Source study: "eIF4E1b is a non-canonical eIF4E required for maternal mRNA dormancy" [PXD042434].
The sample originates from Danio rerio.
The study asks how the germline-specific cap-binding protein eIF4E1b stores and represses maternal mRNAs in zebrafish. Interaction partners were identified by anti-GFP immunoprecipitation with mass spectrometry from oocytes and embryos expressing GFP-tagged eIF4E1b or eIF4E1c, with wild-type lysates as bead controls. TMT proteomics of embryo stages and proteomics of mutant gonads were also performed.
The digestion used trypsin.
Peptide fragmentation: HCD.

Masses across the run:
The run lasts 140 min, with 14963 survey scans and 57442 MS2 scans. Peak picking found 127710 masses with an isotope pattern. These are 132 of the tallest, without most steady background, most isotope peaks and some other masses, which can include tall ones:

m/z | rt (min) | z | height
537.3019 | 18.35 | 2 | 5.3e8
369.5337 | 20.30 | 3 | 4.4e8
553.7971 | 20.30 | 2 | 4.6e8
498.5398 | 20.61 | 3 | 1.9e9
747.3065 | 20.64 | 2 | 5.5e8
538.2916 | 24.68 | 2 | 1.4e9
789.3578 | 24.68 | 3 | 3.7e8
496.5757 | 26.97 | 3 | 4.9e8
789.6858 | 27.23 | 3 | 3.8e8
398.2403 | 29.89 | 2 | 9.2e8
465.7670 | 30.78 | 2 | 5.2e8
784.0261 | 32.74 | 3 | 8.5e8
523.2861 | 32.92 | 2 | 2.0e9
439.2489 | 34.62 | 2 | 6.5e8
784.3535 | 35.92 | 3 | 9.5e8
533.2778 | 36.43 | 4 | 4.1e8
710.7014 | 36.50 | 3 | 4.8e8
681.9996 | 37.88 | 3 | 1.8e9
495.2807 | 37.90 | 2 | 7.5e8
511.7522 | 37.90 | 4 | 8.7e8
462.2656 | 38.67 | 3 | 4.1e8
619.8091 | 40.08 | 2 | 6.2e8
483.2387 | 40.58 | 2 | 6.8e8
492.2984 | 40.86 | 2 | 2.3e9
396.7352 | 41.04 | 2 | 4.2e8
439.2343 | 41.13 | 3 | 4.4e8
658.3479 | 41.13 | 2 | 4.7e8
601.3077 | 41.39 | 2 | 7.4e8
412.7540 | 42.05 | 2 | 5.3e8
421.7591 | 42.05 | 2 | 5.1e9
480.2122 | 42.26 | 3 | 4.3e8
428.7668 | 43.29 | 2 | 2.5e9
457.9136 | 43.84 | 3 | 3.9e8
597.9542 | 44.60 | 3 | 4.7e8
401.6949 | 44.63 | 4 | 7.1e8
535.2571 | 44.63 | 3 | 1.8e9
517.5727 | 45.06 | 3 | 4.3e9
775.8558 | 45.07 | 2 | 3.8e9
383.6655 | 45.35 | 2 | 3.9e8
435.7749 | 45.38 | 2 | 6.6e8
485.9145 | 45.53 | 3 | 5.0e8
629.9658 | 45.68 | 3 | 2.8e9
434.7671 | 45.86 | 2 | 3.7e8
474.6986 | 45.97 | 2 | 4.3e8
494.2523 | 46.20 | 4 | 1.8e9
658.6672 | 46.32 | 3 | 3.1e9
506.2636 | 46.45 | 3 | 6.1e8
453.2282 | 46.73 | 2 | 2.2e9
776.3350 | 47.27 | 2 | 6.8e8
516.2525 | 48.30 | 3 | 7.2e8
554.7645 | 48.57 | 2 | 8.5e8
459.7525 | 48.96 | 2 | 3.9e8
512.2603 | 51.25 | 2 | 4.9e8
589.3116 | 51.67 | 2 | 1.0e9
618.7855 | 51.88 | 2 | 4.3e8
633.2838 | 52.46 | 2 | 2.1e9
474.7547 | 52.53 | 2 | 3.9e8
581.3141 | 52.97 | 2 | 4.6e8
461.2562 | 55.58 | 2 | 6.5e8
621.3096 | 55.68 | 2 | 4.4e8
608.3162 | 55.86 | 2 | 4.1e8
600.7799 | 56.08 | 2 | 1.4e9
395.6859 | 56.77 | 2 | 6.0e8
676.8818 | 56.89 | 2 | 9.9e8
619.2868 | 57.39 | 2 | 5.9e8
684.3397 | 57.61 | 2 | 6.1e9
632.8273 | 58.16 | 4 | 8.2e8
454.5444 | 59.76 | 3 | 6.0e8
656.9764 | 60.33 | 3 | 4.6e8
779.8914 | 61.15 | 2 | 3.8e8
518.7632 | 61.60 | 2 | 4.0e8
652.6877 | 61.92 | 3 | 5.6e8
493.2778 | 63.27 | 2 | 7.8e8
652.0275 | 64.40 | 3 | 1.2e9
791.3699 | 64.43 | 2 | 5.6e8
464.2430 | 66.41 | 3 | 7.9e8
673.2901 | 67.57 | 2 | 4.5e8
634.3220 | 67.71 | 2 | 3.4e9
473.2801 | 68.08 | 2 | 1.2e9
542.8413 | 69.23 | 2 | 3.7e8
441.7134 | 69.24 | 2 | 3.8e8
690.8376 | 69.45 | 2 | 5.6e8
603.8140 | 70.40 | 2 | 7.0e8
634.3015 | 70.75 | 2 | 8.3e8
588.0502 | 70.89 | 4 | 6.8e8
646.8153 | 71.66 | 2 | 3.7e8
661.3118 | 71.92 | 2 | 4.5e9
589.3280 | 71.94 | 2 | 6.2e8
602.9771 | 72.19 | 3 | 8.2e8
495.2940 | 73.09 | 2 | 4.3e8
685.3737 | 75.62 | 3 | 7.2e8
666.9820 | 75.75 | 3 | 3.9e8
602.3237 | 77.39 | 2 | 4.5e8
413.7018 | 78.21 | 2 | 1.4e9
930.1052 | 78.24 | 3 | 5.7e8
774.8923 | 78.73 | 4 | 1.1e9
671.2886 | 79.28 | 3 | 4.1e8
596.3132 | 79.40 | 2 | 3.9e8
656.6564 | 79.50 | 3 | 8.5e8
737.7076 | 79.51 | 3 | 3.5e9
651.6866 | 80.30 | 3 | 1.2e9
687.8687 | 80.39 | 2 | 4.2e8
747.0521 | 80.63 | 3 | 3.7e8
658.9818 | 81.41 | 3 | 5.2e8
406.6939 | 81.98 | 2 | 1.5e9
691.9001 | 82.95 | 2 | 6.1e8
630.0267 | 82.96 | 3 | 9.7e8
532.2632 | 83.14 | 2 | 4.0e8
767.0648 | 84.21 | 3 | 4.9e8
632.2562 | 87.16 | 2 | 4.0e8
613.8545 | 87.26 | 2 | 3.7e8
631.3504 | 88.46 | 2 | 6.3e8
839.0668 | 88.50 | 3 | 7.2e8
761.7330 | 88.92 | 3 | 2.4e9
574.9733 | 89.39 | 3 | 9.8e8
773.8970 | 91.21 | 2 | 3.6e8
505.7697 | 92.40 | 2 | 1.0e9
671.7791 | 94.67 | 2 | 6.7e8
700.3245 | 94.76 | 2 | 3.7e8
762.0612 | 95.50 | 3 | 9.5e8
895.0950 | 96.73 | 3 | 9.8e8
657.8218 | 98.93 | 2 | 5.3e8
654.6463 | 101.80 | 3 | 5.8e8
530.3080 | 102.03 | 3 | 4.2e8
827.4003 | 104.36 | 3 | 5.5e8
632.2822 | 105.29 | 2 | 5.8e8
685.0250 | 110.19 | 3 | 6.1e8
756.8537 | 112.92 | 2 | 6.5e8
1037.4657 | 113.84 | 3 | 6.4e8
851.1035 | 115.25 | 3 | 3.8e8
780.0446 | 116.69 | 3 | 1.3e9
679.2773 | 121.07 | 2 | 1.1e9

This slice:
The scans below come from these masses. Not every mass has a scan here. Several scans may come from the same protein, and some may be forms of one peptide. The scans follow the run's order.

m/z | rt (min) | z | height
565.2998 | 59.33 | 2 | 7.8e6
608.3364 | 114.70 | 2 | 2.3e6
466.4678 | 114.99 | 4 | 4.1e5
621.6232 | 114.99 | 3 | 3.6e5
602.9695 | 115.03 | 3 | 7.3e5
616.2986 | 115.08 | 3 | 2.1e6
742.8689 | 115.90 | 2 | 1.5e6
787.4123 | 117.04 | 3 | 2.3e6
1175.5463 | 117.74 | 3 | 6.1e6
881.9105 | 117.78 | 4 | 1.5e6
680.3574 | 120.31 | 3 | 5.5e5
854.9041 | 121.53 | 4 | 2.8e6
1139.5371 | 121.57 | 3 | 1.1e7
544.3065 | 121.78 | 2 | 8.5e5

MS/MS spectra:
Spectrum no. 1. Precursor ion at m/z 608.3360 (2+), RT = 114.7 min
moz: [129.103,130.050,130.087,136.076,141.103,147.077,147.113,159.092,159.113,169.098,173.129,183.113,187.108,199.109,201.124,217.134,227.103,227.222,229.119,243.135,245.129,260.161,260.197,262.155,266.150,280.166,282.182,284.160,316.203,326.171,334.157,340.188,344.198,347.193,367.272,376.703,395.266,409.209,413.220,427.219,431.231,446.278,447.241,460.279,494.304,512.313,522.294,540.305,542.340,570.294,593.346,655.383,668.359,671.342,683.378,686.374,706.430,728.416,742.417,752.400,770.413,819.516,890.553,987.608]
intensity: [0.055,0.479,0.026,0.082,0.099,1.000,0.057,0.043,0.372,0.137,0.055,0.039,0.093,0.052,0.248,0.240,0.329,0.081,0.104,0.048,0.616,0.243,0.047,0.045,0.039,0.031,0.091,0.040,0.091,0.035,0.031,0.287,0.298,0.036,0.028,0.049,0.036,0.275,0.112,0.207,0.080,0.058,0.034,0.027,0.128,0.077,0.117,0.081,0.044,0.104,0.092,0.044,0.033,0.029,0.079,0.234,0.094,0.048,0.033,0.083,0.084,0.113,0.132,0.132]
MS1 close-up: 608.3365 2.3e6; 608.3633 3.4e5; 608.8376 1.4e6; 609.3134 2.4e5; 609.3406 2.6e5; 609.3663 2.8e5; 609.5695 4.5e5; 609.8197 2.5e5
Peaks accounted for:
130.050  y1-17
147.077  y1
159.113  a2
169.098  b2-18
187.108  b2
243.135  y2-17
260.161  y2
266.150  b3-18
284.160  b3
326.171  VPE internal
340.188  PEL internal
344.198  VPF internal
347.193  y3
413.220  b4-18
427.219  PELS internal
431.231  b4
460.279  y4
540.305  PELSL internal
570.294  PFVPE internal
668.359  y6-18
683.378  PFVPEL internal
686.374  y6
Suggested sequence: SVPFVPELSLQ 0.99
From: a variant or close relative of Vitellogenin 1 (vtg1, Q1LWN2)

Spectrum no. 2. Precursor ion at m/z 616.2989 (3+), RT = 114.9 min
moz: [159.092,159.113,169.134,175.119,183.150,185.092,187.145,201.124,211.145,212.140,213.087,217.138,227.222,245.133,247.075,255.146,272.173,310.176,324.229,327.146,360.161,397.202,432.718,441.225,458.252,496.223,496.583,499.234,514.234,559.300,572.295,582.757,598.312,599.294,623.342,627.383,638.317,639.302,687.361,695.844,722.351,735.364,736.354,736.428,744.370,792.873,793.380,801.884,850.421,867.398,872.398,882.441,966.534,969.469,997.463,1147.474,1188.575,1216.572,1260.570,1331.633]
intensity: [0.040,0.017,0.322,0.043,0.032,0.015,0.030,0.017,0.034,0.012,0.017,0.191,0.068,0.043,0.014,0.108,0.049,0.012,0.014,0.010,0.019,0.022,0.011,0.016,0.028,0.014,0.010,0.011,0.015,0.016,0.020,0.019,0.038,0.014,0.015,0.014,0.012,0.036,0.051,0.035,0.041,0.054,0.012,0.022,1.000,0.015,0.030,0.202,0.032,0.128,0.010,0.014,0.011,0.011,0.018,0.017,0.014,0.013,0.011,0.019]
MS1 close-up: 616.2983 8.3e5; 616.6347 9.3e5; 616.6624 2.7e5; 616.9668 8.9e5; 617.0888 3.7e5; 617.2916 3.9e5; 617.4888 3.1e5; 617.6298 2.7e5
Peaks accounted for:
159.092  imm W
175.119  y1
183.150  PL-28 internal
185.092  DP-28 internal
211.145  PL internal
213.087  DP internal
217.138  a2
245.133  b2
247.075  MD internal
255.146  y2-17
272.173  y2
324.229  PLL internal
360.161  b3
441.225  y3-17
458.252  y3
496.583  y12^3
559.300  y4
582.757  y9^2
598.312  y5-18
599.294  y5-17
638.317  PLLYE[+21.9819] internal
639.302  y10^2
687.361  y6
695.844  y11^2
735.364  y12-18^2
744.370  y12^2
792.873  y13-18^2
801.884  y13^2
850.421  y7
867.398  y14^2
969.469  a8
997.463  b8
1260.570  y10-17
Suggested sequence: LMDPLLYEYAGTWPR plus a sodium ion in place of a proton (+21.982 Da), site not determined 0.90
From: a variant or close relative of Vitellogenin 1 (vtg1, Q1LWN2)

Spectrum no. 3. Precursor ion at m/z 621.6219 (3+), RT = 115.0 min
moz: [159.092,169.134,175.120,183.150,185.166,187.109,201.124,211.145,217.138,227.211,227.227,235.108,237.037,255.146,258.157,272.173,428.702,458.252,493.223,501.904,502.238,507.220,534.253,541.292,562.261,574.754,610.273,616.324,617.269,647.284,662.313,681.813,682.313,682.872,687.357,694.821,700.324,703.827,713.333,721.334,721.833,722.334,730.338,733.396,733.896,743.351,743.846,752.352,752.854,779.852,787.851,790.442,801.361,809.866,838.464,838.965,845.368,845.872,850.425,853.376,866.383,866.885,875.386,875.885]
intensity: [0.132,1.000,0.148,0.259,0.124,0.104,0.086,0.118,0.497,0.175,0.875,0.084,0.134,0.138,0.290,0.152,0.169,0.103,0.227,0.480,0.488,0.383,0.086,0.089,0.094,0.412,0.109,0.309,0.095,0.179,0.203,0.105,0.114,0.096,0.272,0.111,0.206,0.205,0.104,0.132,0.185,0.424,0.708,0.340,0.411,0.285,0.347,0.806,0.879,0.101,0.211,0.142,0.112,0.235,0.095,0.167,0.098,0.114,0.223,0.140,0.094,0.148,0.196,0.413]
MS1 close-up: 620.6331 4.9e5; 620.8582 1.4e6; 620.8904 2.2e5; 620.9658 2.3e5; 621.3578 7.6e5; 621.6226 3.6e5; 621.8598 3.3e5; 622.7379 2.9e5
Relative to scan 2, this peptide measures about 15.97 Da heavier. The peaks in common include that scan's y1, y2, y3, y6 and y7. Moved by the same mass, divided by the ion's charge: scan 2's y10^2 to 647.284, y11^2 to 703.827, y12^2 to 752.352, y12^3 to 501.904, y13^2 to 809.866.
Peaks accounted for:
159.092  imm W
175.120  y1
217.138  a2
255.146  y2-17
272.173  y2
458.252  y3
501.904  y12^3
502.238  y12^3 13C
541.292  y4-18
616.324  y5
647.284  y10^2
687.357  y6
694.821  y11-18^2
703.827  y11^2
743.351  y12-18^2
743.846  y12-17^2
752.352  y12^2
752.854  y12^2 13C
801.361  y13-17^2
809.866  y13^2
850.425  y7
866.383  y14-18^2
866.885  y14-18^2 13C
875.386  y14^2
Suggested sequence: LMDPLLYEYAGTWPR with a calcium ion in place of two protons (+37.947 Da); the site is not settled 0.90
From: a variant or close relative of Vitellogenin 1 (vtg1, Q1LWN2)

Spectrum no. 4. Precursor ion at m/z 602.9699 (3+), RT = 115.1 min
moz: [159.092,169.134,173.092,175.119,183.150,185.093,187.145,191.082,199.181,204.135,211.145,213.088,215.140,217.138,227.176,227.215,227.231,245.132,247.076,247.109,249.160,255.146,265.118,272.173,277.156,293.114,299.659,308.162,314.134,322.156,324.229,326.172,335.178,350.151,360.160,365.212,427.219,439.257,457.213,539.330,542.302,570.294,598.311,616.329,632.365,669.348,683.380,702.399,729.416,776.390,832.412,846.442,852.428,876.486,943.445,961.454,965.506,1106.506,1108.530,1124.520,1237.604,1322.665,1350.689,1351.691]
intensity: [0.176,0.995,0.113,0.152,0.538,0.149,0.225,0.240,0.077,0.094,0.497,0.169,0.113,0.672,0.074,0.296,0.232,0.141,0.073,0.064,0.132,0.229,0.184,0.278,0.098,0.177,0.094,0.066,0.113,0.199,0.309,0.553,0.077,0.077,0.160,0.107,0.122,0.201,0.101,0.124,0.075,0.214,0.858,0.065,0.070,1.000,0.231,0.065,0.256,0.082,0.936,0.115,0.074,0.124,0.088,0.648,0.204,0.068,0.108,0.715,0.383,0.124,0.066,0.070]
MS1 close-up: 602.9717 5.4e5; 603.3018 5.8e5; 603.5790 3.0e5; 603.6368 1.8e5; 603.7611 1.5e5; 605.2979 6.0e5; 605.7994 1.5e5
Against scan 2, this peptide measures about 39.99 Da lighter. Shared peaks include scan 2's b2, b3, y1 and y2.
Peaks accounted for:
159.092  imm W
175.119  y1
183.150  PL-28 internal
185.093  DP-28 internal
199.181  LL-28 internal
211.145  PL internal
213.088  DP internal
217.138  a2
227.176  LL internal
245.132  b2
247.076  MD internal
249.160  LY-28 internal
255.146  y2-17
265.118  YE-28 internal
272.173  y2
277.156  LY internal
293.114  YE internal
299.659  y5^2
324.229  PLL internal
326.172  y6-18^2
335.178  y6^2
360.160  b3
439.257  DPLL internal
457.213  b4
542.302  a5
570.294  b5
598.311  y5
669.348  y6
683.380  b6
832.412  y7
846.442  b7
943.445  y8-18
961.454  y8
1106.506  y9-18
1124.520  y9
1237.604  y10
1350.689  y11
1351.691  y11 13C
Suggested sequence: LMDPLLYEYAGT[-18.0106]WPR 0.85; alternatively other 0.15
From: a variant or close relative of Vitellogenin 1 (vtg1, Q1LWN2)

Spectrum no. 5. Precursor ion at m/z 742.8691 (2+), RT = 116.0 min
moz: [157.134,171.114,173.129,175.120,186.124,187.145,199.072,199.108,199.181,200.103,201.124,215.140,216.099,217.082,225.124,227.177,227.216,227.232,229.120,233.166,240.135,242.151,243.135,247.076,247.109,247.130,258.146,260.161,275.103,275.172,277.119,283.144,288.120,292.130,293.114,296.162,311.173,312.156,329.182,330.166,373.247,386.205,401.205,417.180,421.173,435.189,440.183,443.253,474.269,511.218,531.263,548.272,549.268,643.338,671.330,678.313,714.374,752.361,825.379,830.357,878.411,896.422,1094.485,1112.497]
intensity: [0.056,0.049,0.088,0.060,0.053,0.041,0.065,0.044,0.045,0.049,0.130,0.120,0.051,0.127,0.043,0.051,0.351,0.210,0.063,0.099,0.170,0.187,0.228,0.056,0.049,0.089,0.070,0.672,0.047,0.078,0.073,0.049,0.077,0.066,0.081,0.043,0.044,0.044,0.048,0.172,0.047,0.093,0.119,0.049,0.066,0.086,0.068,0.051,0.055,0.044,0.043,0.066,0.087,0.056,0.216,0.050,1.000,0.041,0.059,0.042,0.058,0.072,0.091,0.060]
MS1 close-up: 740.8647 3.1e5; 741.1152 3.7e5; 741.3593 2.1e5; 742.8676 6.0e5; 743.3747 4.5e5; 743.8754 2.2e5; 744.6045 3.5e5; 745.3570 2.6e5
Peaks accounted for:
240.135  b3-18
242.151  y2-18
243.135  y2-17
258.146  b3
260.161  y2
288.120  ASE internal
311.173  SLQ-18 internal
312.156  SEI-18 internal
329.182  SLQ internal
330.166  SEI internal
373.247  y3
386.205  b4
401.205  ASEI internal
421.173  QYE internal
435.189  EFAS internal
440.183  YEF internal
443.253  SEIL internal
511.218  YEFA internal
531.263  b5-18
549.268  b5
643.338  y6-17
678.313  b6
825.379  b7
878.411  b8-18
896.422  b8
1094.485  b10-18
1112.497  b10
Suggested sequence: GSLQYEFASEILQ 0.99
From: a variant or close relative of Vitellogenin 1 (vtg1, Q1LWN2)

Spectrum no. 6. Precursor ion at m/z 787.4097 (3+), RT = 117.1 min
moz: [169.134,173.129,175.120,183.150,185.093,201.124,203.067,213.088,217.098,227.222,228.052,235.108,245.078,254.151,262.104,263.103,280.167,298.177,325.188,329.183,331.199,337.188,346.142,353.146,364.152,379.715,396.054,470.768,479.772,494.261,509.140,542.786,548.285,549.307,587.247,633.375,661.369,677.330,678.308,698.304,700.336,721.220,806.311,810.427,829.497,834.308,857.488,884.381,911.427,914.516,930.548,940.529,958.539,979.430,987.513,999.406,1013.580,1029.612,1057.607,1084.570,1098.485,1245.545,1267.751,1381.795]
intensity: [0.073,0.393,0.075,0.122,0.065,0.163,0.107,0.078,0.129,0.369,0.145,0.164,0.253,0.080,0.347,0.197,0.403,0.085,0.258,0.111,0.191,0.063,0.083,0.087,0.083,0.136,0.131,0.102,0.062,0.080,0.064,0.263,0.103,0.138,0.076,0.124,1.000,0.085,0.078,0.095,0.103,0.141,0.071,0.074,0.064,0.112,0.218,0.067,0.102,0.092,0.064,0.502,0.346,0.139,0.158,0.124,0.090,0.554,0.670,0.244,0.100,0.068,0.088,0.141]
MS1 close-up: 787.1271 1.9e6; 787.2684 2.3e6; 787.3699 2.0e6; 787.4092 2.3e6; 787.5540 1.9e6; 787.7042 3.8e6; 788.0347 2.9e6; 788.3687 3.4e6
Peaks accounted for:
245.078  y2-17
262.104  y2
280.167  PVT-18 internal
298.177  PVT internal
325.188  PIN internal
379.715  b6^2
470.768  b8-18^2
479.772  b8^2
548.285  b4
633.375  a5
661.369  b5
829.497  a7
857.488  b7
930.548  a8
940.529  b8-18
958.539  b8
1029.612  a9
1057.607  b9
1267.751  b11
1381.795  b12
Suggested sequence: RDIYLPVTVPINPDGTFSINE 0.90
From: a variant or close relative of Vitellogenin 1 (vtg1, Q1LWN2)

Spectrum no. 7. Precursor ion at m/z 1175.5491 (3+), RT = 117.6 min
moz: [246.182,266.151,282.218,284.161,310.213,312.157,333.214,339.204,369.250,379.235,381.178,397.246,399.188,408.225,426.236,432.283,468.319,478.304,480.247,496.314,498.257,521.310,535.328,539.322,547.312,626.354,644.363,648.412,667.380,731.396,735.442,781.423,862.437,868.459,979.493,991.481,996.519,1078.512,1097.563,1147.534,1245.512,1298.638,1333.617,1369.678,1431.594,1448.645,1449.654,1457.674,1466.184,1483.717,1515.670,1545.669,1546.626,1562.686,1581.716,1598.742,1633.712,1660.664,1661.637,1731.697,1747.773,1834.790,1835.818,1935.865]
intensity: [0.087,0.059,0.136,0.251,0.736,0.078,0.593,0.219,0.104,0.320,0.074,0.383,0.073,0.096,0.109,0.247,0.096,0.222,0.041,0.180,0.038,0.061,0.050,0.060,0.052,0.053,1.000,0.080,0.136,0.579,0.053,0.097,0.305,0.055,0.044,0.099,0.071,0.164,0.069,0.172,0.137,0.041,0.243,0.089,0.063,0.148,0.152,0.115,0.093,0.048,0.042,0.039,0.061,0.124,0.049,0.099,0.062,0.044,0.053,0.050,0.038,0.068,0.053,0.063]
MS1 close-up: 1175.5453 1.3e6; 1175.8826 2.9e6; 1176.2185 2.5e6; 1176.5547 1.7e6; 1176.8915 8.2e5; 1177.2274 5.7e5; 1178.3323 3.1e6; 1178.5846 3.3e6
Peaks accounted for:
246.182  y2
266.151  b3-18
284.161  b3
310.213  VPL internal
312.157  PDV internal
333.214  y3
339.204  PQL internal
369.250  a4
379.235  b4-18
397.246  b4
399.188  SPDV internal
426.236  PQLS internal
432.283  y4
468.319  a5
478.304  b5-18
496.314  b5
498.257  PDVSV internal
535.328  PLVPQ internal
539.322  PQLSL internal
547.312  y5
626.354  y6-18
644.363  y6
648.412  PLVPQL internal
667.380  PQLSLQ internal
731.396  y7
862.437  y8
991.481  y9
1078.512  y10
1147.534  y11-98
1245.512  y11
1333.617  y12-98
1431.594  y12
1448.645  y13-98
1449.654  y13-98 13C
1466.184  y27-98^2
1546.626  y13
1562.686  y14-98
1633.712  y15-98
1660.664  y14
1731.697  y15
1747.773  y16-98
1834.790  y17-98
Suggested sequence: SVPLVPQLSLQNSQTSNANDWS[+79.9663]SEMSPDVSVK 0.98
From: a variant or close relative of Vitellogenin 1 (vtg1, Q1LWN2)

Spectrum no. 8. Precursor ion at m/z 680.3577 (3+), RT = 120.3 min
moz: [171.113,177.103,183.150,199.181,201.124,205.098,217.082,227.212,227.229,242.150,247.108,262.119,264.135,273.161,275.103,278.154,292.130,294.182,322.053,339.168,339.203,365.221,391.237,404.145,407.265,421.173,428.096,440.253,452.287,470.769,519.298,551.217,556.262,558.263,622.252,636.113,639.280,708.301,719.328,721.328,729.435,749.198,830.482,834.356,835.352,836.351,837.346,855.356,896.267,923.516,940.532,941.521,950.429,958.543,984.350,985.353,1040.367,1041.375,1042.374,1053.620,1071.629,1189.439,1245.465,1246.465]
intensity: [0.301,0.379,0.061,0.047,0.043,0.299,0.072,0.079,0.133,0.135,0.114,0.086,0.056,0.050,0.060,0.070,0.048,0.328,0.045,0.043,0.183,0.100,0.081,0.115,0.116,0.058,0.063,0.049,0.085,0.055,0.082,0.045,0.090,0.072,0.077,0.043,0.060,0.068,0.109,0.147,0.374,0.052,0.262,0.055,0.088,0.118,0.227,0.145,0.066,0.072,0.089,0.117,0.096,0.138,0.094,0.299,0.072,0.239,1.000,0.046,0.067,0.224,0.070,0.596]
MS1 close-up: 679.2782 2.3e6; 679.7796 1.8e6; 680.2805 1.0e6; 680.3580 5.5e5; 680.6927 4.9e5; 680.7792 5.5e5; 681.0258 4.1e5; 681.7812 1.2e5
Peaks accounted for:
264.135  a2
275.103  b2-17
278.154  y2
292.130  b2
339.203  PIQ internal
365.221  y6^2
391.237  y3
404.145  b3-17
421.173  b3
440.253  LQTP internal
452.287  PIQL internal
470.769  y8-18^2
519.298  y4
551.217  b4-17
622.252  b5-17
639.280  b5
708.301  b6-18
729.435  y6
830.482  y7
837.346  b7-18
855.356  b7
940.532  y8-18
941.521  y8-17
950.429  b8-18
958.543  y8
1053.620  y9-18
1071.629  y9
Suggested sequence: QYEFASEILQTPIQLMK 0.50; alternatively QYEFASEILQTPLQLMK 0.50
The I/L forms fit the peaks equally well.
From: a variant or close relative of Vitellogenin 1 (vtg1, Q1LWN2)

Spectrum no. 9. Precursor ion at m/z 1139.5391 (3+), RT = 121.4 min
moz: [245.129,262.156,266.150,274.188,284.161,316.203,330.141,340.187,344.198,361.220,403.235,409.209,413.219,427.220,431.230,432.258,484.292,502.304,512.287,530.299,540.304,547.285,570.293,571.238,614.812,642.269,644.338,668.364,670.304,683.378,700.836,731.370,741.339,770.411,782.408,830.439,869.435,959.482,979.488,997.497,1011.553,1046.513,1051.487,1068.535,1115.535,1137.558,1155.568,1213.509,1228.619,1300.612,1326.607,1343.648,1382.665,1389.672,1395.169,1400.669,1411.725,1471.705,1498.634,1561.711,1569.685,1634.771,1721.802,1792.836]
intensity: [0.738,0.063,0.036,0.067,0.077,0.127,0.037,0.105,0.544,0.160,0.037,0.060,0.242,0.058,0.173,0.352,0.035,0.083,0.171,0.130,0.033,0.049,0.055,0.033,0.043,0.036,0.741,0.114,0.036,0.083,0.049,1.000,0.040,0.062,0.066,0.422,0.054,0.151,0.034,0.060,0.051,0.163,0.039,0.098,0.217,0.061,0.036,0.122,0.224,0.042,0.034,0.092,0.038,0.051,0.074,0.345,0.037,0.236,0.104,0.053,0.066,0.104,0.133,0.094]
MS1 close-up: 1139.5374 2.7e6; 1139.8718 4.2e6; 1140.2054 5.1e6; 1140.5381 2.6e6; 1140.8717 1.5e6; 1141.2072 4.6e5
Peaks accounted for:
245.129  PF internal
266.150  b3-18
274.188  y2
284.161  b3
330.141  QNS internal
340.187  PEL internal
344.198  y3-17
361.220  y3
403.235  a4
413.219  b4-18
427.220  PELS internal
431.230  b4
432.258  y4
502.304  a5
512.287  b5-18
530.299  b5
540.304  PELSL internal
547.285  y5
570.293  PFVPE internal
614.812  y12-98^2
644.338  y6
668.364  PELSLQ internal
683.378  PFVPEL internal
700.836  y14-98^2
731.370  y7
830.439  y8
959.482  y9
1046.513  y10
1115.535  y11-98
1213.509  y11
1228.619  y12-98
1326.607  y12
1343.648  y13-98
1395.169  y27-98^2
1400.669  y14-98
1471.705  y15-98
1498.634  y14
1569.685  y15
1634.771  y16-98
1721.802  y17-98
1792.836  y18-98
Suggested sequence: SVPFVPELSLQNSQASYAGDLS[+79.9663]SEVSPDASVR 0.98
From: a variant or close relative of Vitellogenin 1 (vtg1, Q1LWN2)

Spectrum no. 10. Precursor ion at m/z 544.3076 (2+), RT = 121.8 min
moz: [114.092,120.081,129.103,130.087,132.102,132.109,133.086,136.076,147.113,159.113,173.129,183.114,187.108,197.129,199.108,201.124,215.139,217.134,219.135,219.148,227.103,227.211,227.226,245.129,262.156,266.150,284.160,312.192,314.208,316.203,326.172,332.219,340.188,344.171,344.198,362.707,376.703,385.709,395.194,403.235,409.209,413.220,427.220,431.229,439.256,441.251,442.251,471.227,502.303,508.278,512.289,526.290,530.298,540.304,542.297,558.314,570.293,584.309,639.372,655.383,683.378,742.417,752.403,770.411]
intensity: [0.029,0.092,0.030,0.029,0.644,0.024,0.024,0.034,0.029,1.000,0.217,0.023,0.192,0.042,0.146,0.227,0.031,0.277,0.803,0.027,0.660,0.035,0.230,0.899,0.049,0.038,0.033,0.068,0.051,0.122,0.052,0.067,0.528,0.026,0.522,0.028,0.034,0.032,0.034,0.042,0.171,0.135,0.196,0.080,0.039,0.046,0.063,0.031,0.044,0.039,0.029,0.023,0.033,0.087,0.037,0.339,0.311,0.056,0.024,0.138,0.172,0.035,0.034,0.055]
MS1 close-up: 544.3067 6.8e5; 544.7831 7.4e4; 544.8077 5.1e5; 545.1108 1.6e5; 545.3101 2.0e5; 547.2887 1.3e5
Relative to scan 1, this peptide measures about 128.06 Da lighter. The peaks in common include scan 1's b2, b3 and b4. Moved by the same mass: that scan's y2 to 132.102 (y1 here), y3 to 219.135 (y2 here), y4 to 332.219 (y3 here), y6 to 558.314 (y5 here).
Peaks accounted for:
114.092  y1-18
120.081  imm F
132.102  y1
159.113  a2
187.108  b2
201.124  y2-18
219.135  y2
266.150  b3-18
284.160  b3
314.208  y3-18
326.172  VPE internal
332.219  y3
340.188  PEL internal
344.198  VPF internal
403.235  a4
413.220  b4-18
427.220  PELS internal
431.229  b4
439.256  VPEL internal
441.251  PFVP internal
502.303  a5
512.289  b5-18
530.298  b5
540.304  y5-18
558.314  y5
570.293  PFVPE internal
639.372  y6-18
683.378  PFVPEL internal
Suggested sequence: SVPFVPELSL 0.99
From: a variant or close relative of Vitellogenin 1 (vtg1, Q1LWN2)

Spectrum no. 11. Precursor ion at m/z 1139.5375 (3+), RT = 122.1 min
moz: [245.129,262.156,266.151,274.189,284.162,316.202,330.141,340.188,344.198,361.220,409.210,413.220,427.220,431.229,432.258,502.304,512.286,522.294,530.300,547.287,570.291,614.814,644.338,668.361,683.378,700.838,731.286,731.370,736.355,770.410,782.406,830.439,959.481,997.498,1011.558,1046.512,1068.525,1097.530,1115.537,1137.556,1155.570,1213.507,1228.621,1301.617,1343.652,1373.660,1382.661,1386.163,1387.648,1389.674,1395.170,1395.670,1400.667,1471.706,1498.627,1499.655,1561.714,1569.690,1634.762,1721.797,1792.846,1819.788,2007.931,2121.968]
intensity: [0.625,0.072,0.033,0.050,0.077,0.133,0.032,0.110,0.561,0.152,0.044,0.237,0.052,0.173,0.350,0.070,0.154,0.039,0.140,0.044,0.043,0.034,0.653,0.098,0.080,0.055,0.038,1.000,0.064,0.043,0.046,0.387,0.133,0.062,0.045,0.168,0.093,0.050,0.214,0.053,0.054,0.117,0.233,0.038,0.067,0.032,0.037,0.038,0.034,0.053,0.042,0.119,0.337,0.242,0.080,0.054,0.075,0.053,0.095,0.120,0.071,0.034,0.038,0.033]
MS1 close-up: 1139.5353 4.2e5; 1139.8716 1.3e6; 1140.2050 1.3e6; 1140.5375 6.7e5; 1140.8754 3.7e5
The same precursor as scan 9. The peaks in common include that scan's y6, y7, y8, y9, y10, y11, y14 and y15.
Peaks accounted for:
245.129  PF internal
266.151  b3-18
274.189  y2
284.162  b3
330.141  QNS internal
340.188  PEL internal
344.198  y3-17
361.220  y3
413.220  b4-18
427.220  PELS internal
431.229  b4
432.258  y4
502.304  a5
512.286  b5-18
530.300  b5
547.287  y5
570.291  PFVPE internal
614.814  y12-98^2
644.338  y6
668.361  PELSLQ internal
683.378  PFVPEL internal
700.838  y14-98^2
731.370  y7
736.355  y15-98^2
830.439  y8
959.481  y9
1046.512  y10
1115.537  y11-98
1213.507  y11
1228.621  y12-98
1343.652  y13-98
1395.170  y27-98^2
1395.670  y27-98^2 13C
1400.667  y14-98
1471.706  y15-98
1498.627  y14
1569.690  y15
1634.762  y16-98
1721.797  y17-98
1792.846  y18-98
1819.788  y17
2007.931  y20-98
2121.968  y21-98
Suggested sequence: SVPFVPELSLQNSQASYAGDLS[+79.9663]SEVSPDASVR 0.99
From: a variant or close relative of Vitellogenin 1 (vtg1, Q1LWN2)

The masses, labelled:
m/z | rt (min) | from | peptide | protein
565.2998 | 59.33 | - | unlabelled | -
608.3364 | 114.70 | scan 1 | SVPFVPELSLQ | a variant or close relative of vtg1
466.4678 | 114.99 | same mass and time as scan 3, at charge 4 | LMDPLLYEYAGTWPR with a calcium ion in place of two protons (+37.947 Da); the site is not settled | a variant or close relative of vtg1
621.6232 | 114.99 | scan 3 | LMDPLLYEYAGTWPR + a calcium ion in place of two protons (+37.947 Da) (site open) | a variant or close relative of vtg1
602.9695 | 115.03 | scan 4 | LMDPLLYEYAGT[-18.0106]WPR | a variant or close relative of vtg1
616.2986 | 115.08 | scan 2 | LMDPLLYEYAGTWPR, carrying a sodium ion in place of a proton (+21.982 Da) at an undetermined site | a variant or close relative of vtg1
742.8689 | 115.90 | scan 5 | GSLQYEFASEILQ | a variant or close relative of vtg1
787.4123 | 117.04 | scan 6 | RDIYLPVTVPINPDGTFSINE | a variant or close relative of vtg1
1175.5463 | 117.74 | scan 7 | SVPLVPQLSLQNSQTSNANDWS[+79.9663]SEMSPDVSVK | a variant or close relative of vtg1
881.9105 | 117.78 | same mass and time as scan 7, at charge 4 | SVPLVPQLSLQNSQTSNANDWS[+79.9663]SEMSPDVSVK | a variant or close relative of vtg1
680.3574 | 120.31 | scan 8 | QYEFASEILQTPIQLMK (I or L uncertain) | a variant or close relative of vtg1
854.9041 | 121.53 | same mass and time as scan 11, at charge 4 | SVPFVPELSLQNSQASYAGDLS[+79.9663]SEVSPDASVR | a variant or close relative of vtg1
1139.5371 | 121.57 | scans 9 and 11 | SVPFVPELSLQNSQASYAGDLS[+79.9663]SEVSPDASVR | a variant or close relative of vtg1
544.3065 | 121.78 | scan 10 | SVPFVPELSL | a variant or close relative of vtg1

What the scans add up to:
- Scans 1, 2, 3, 4, 5, 6, 7, 8, 9, 10 and 11: 8 peptides of Vitellogenin 1 (vtg1, Q1LWN2) or of its close relatives.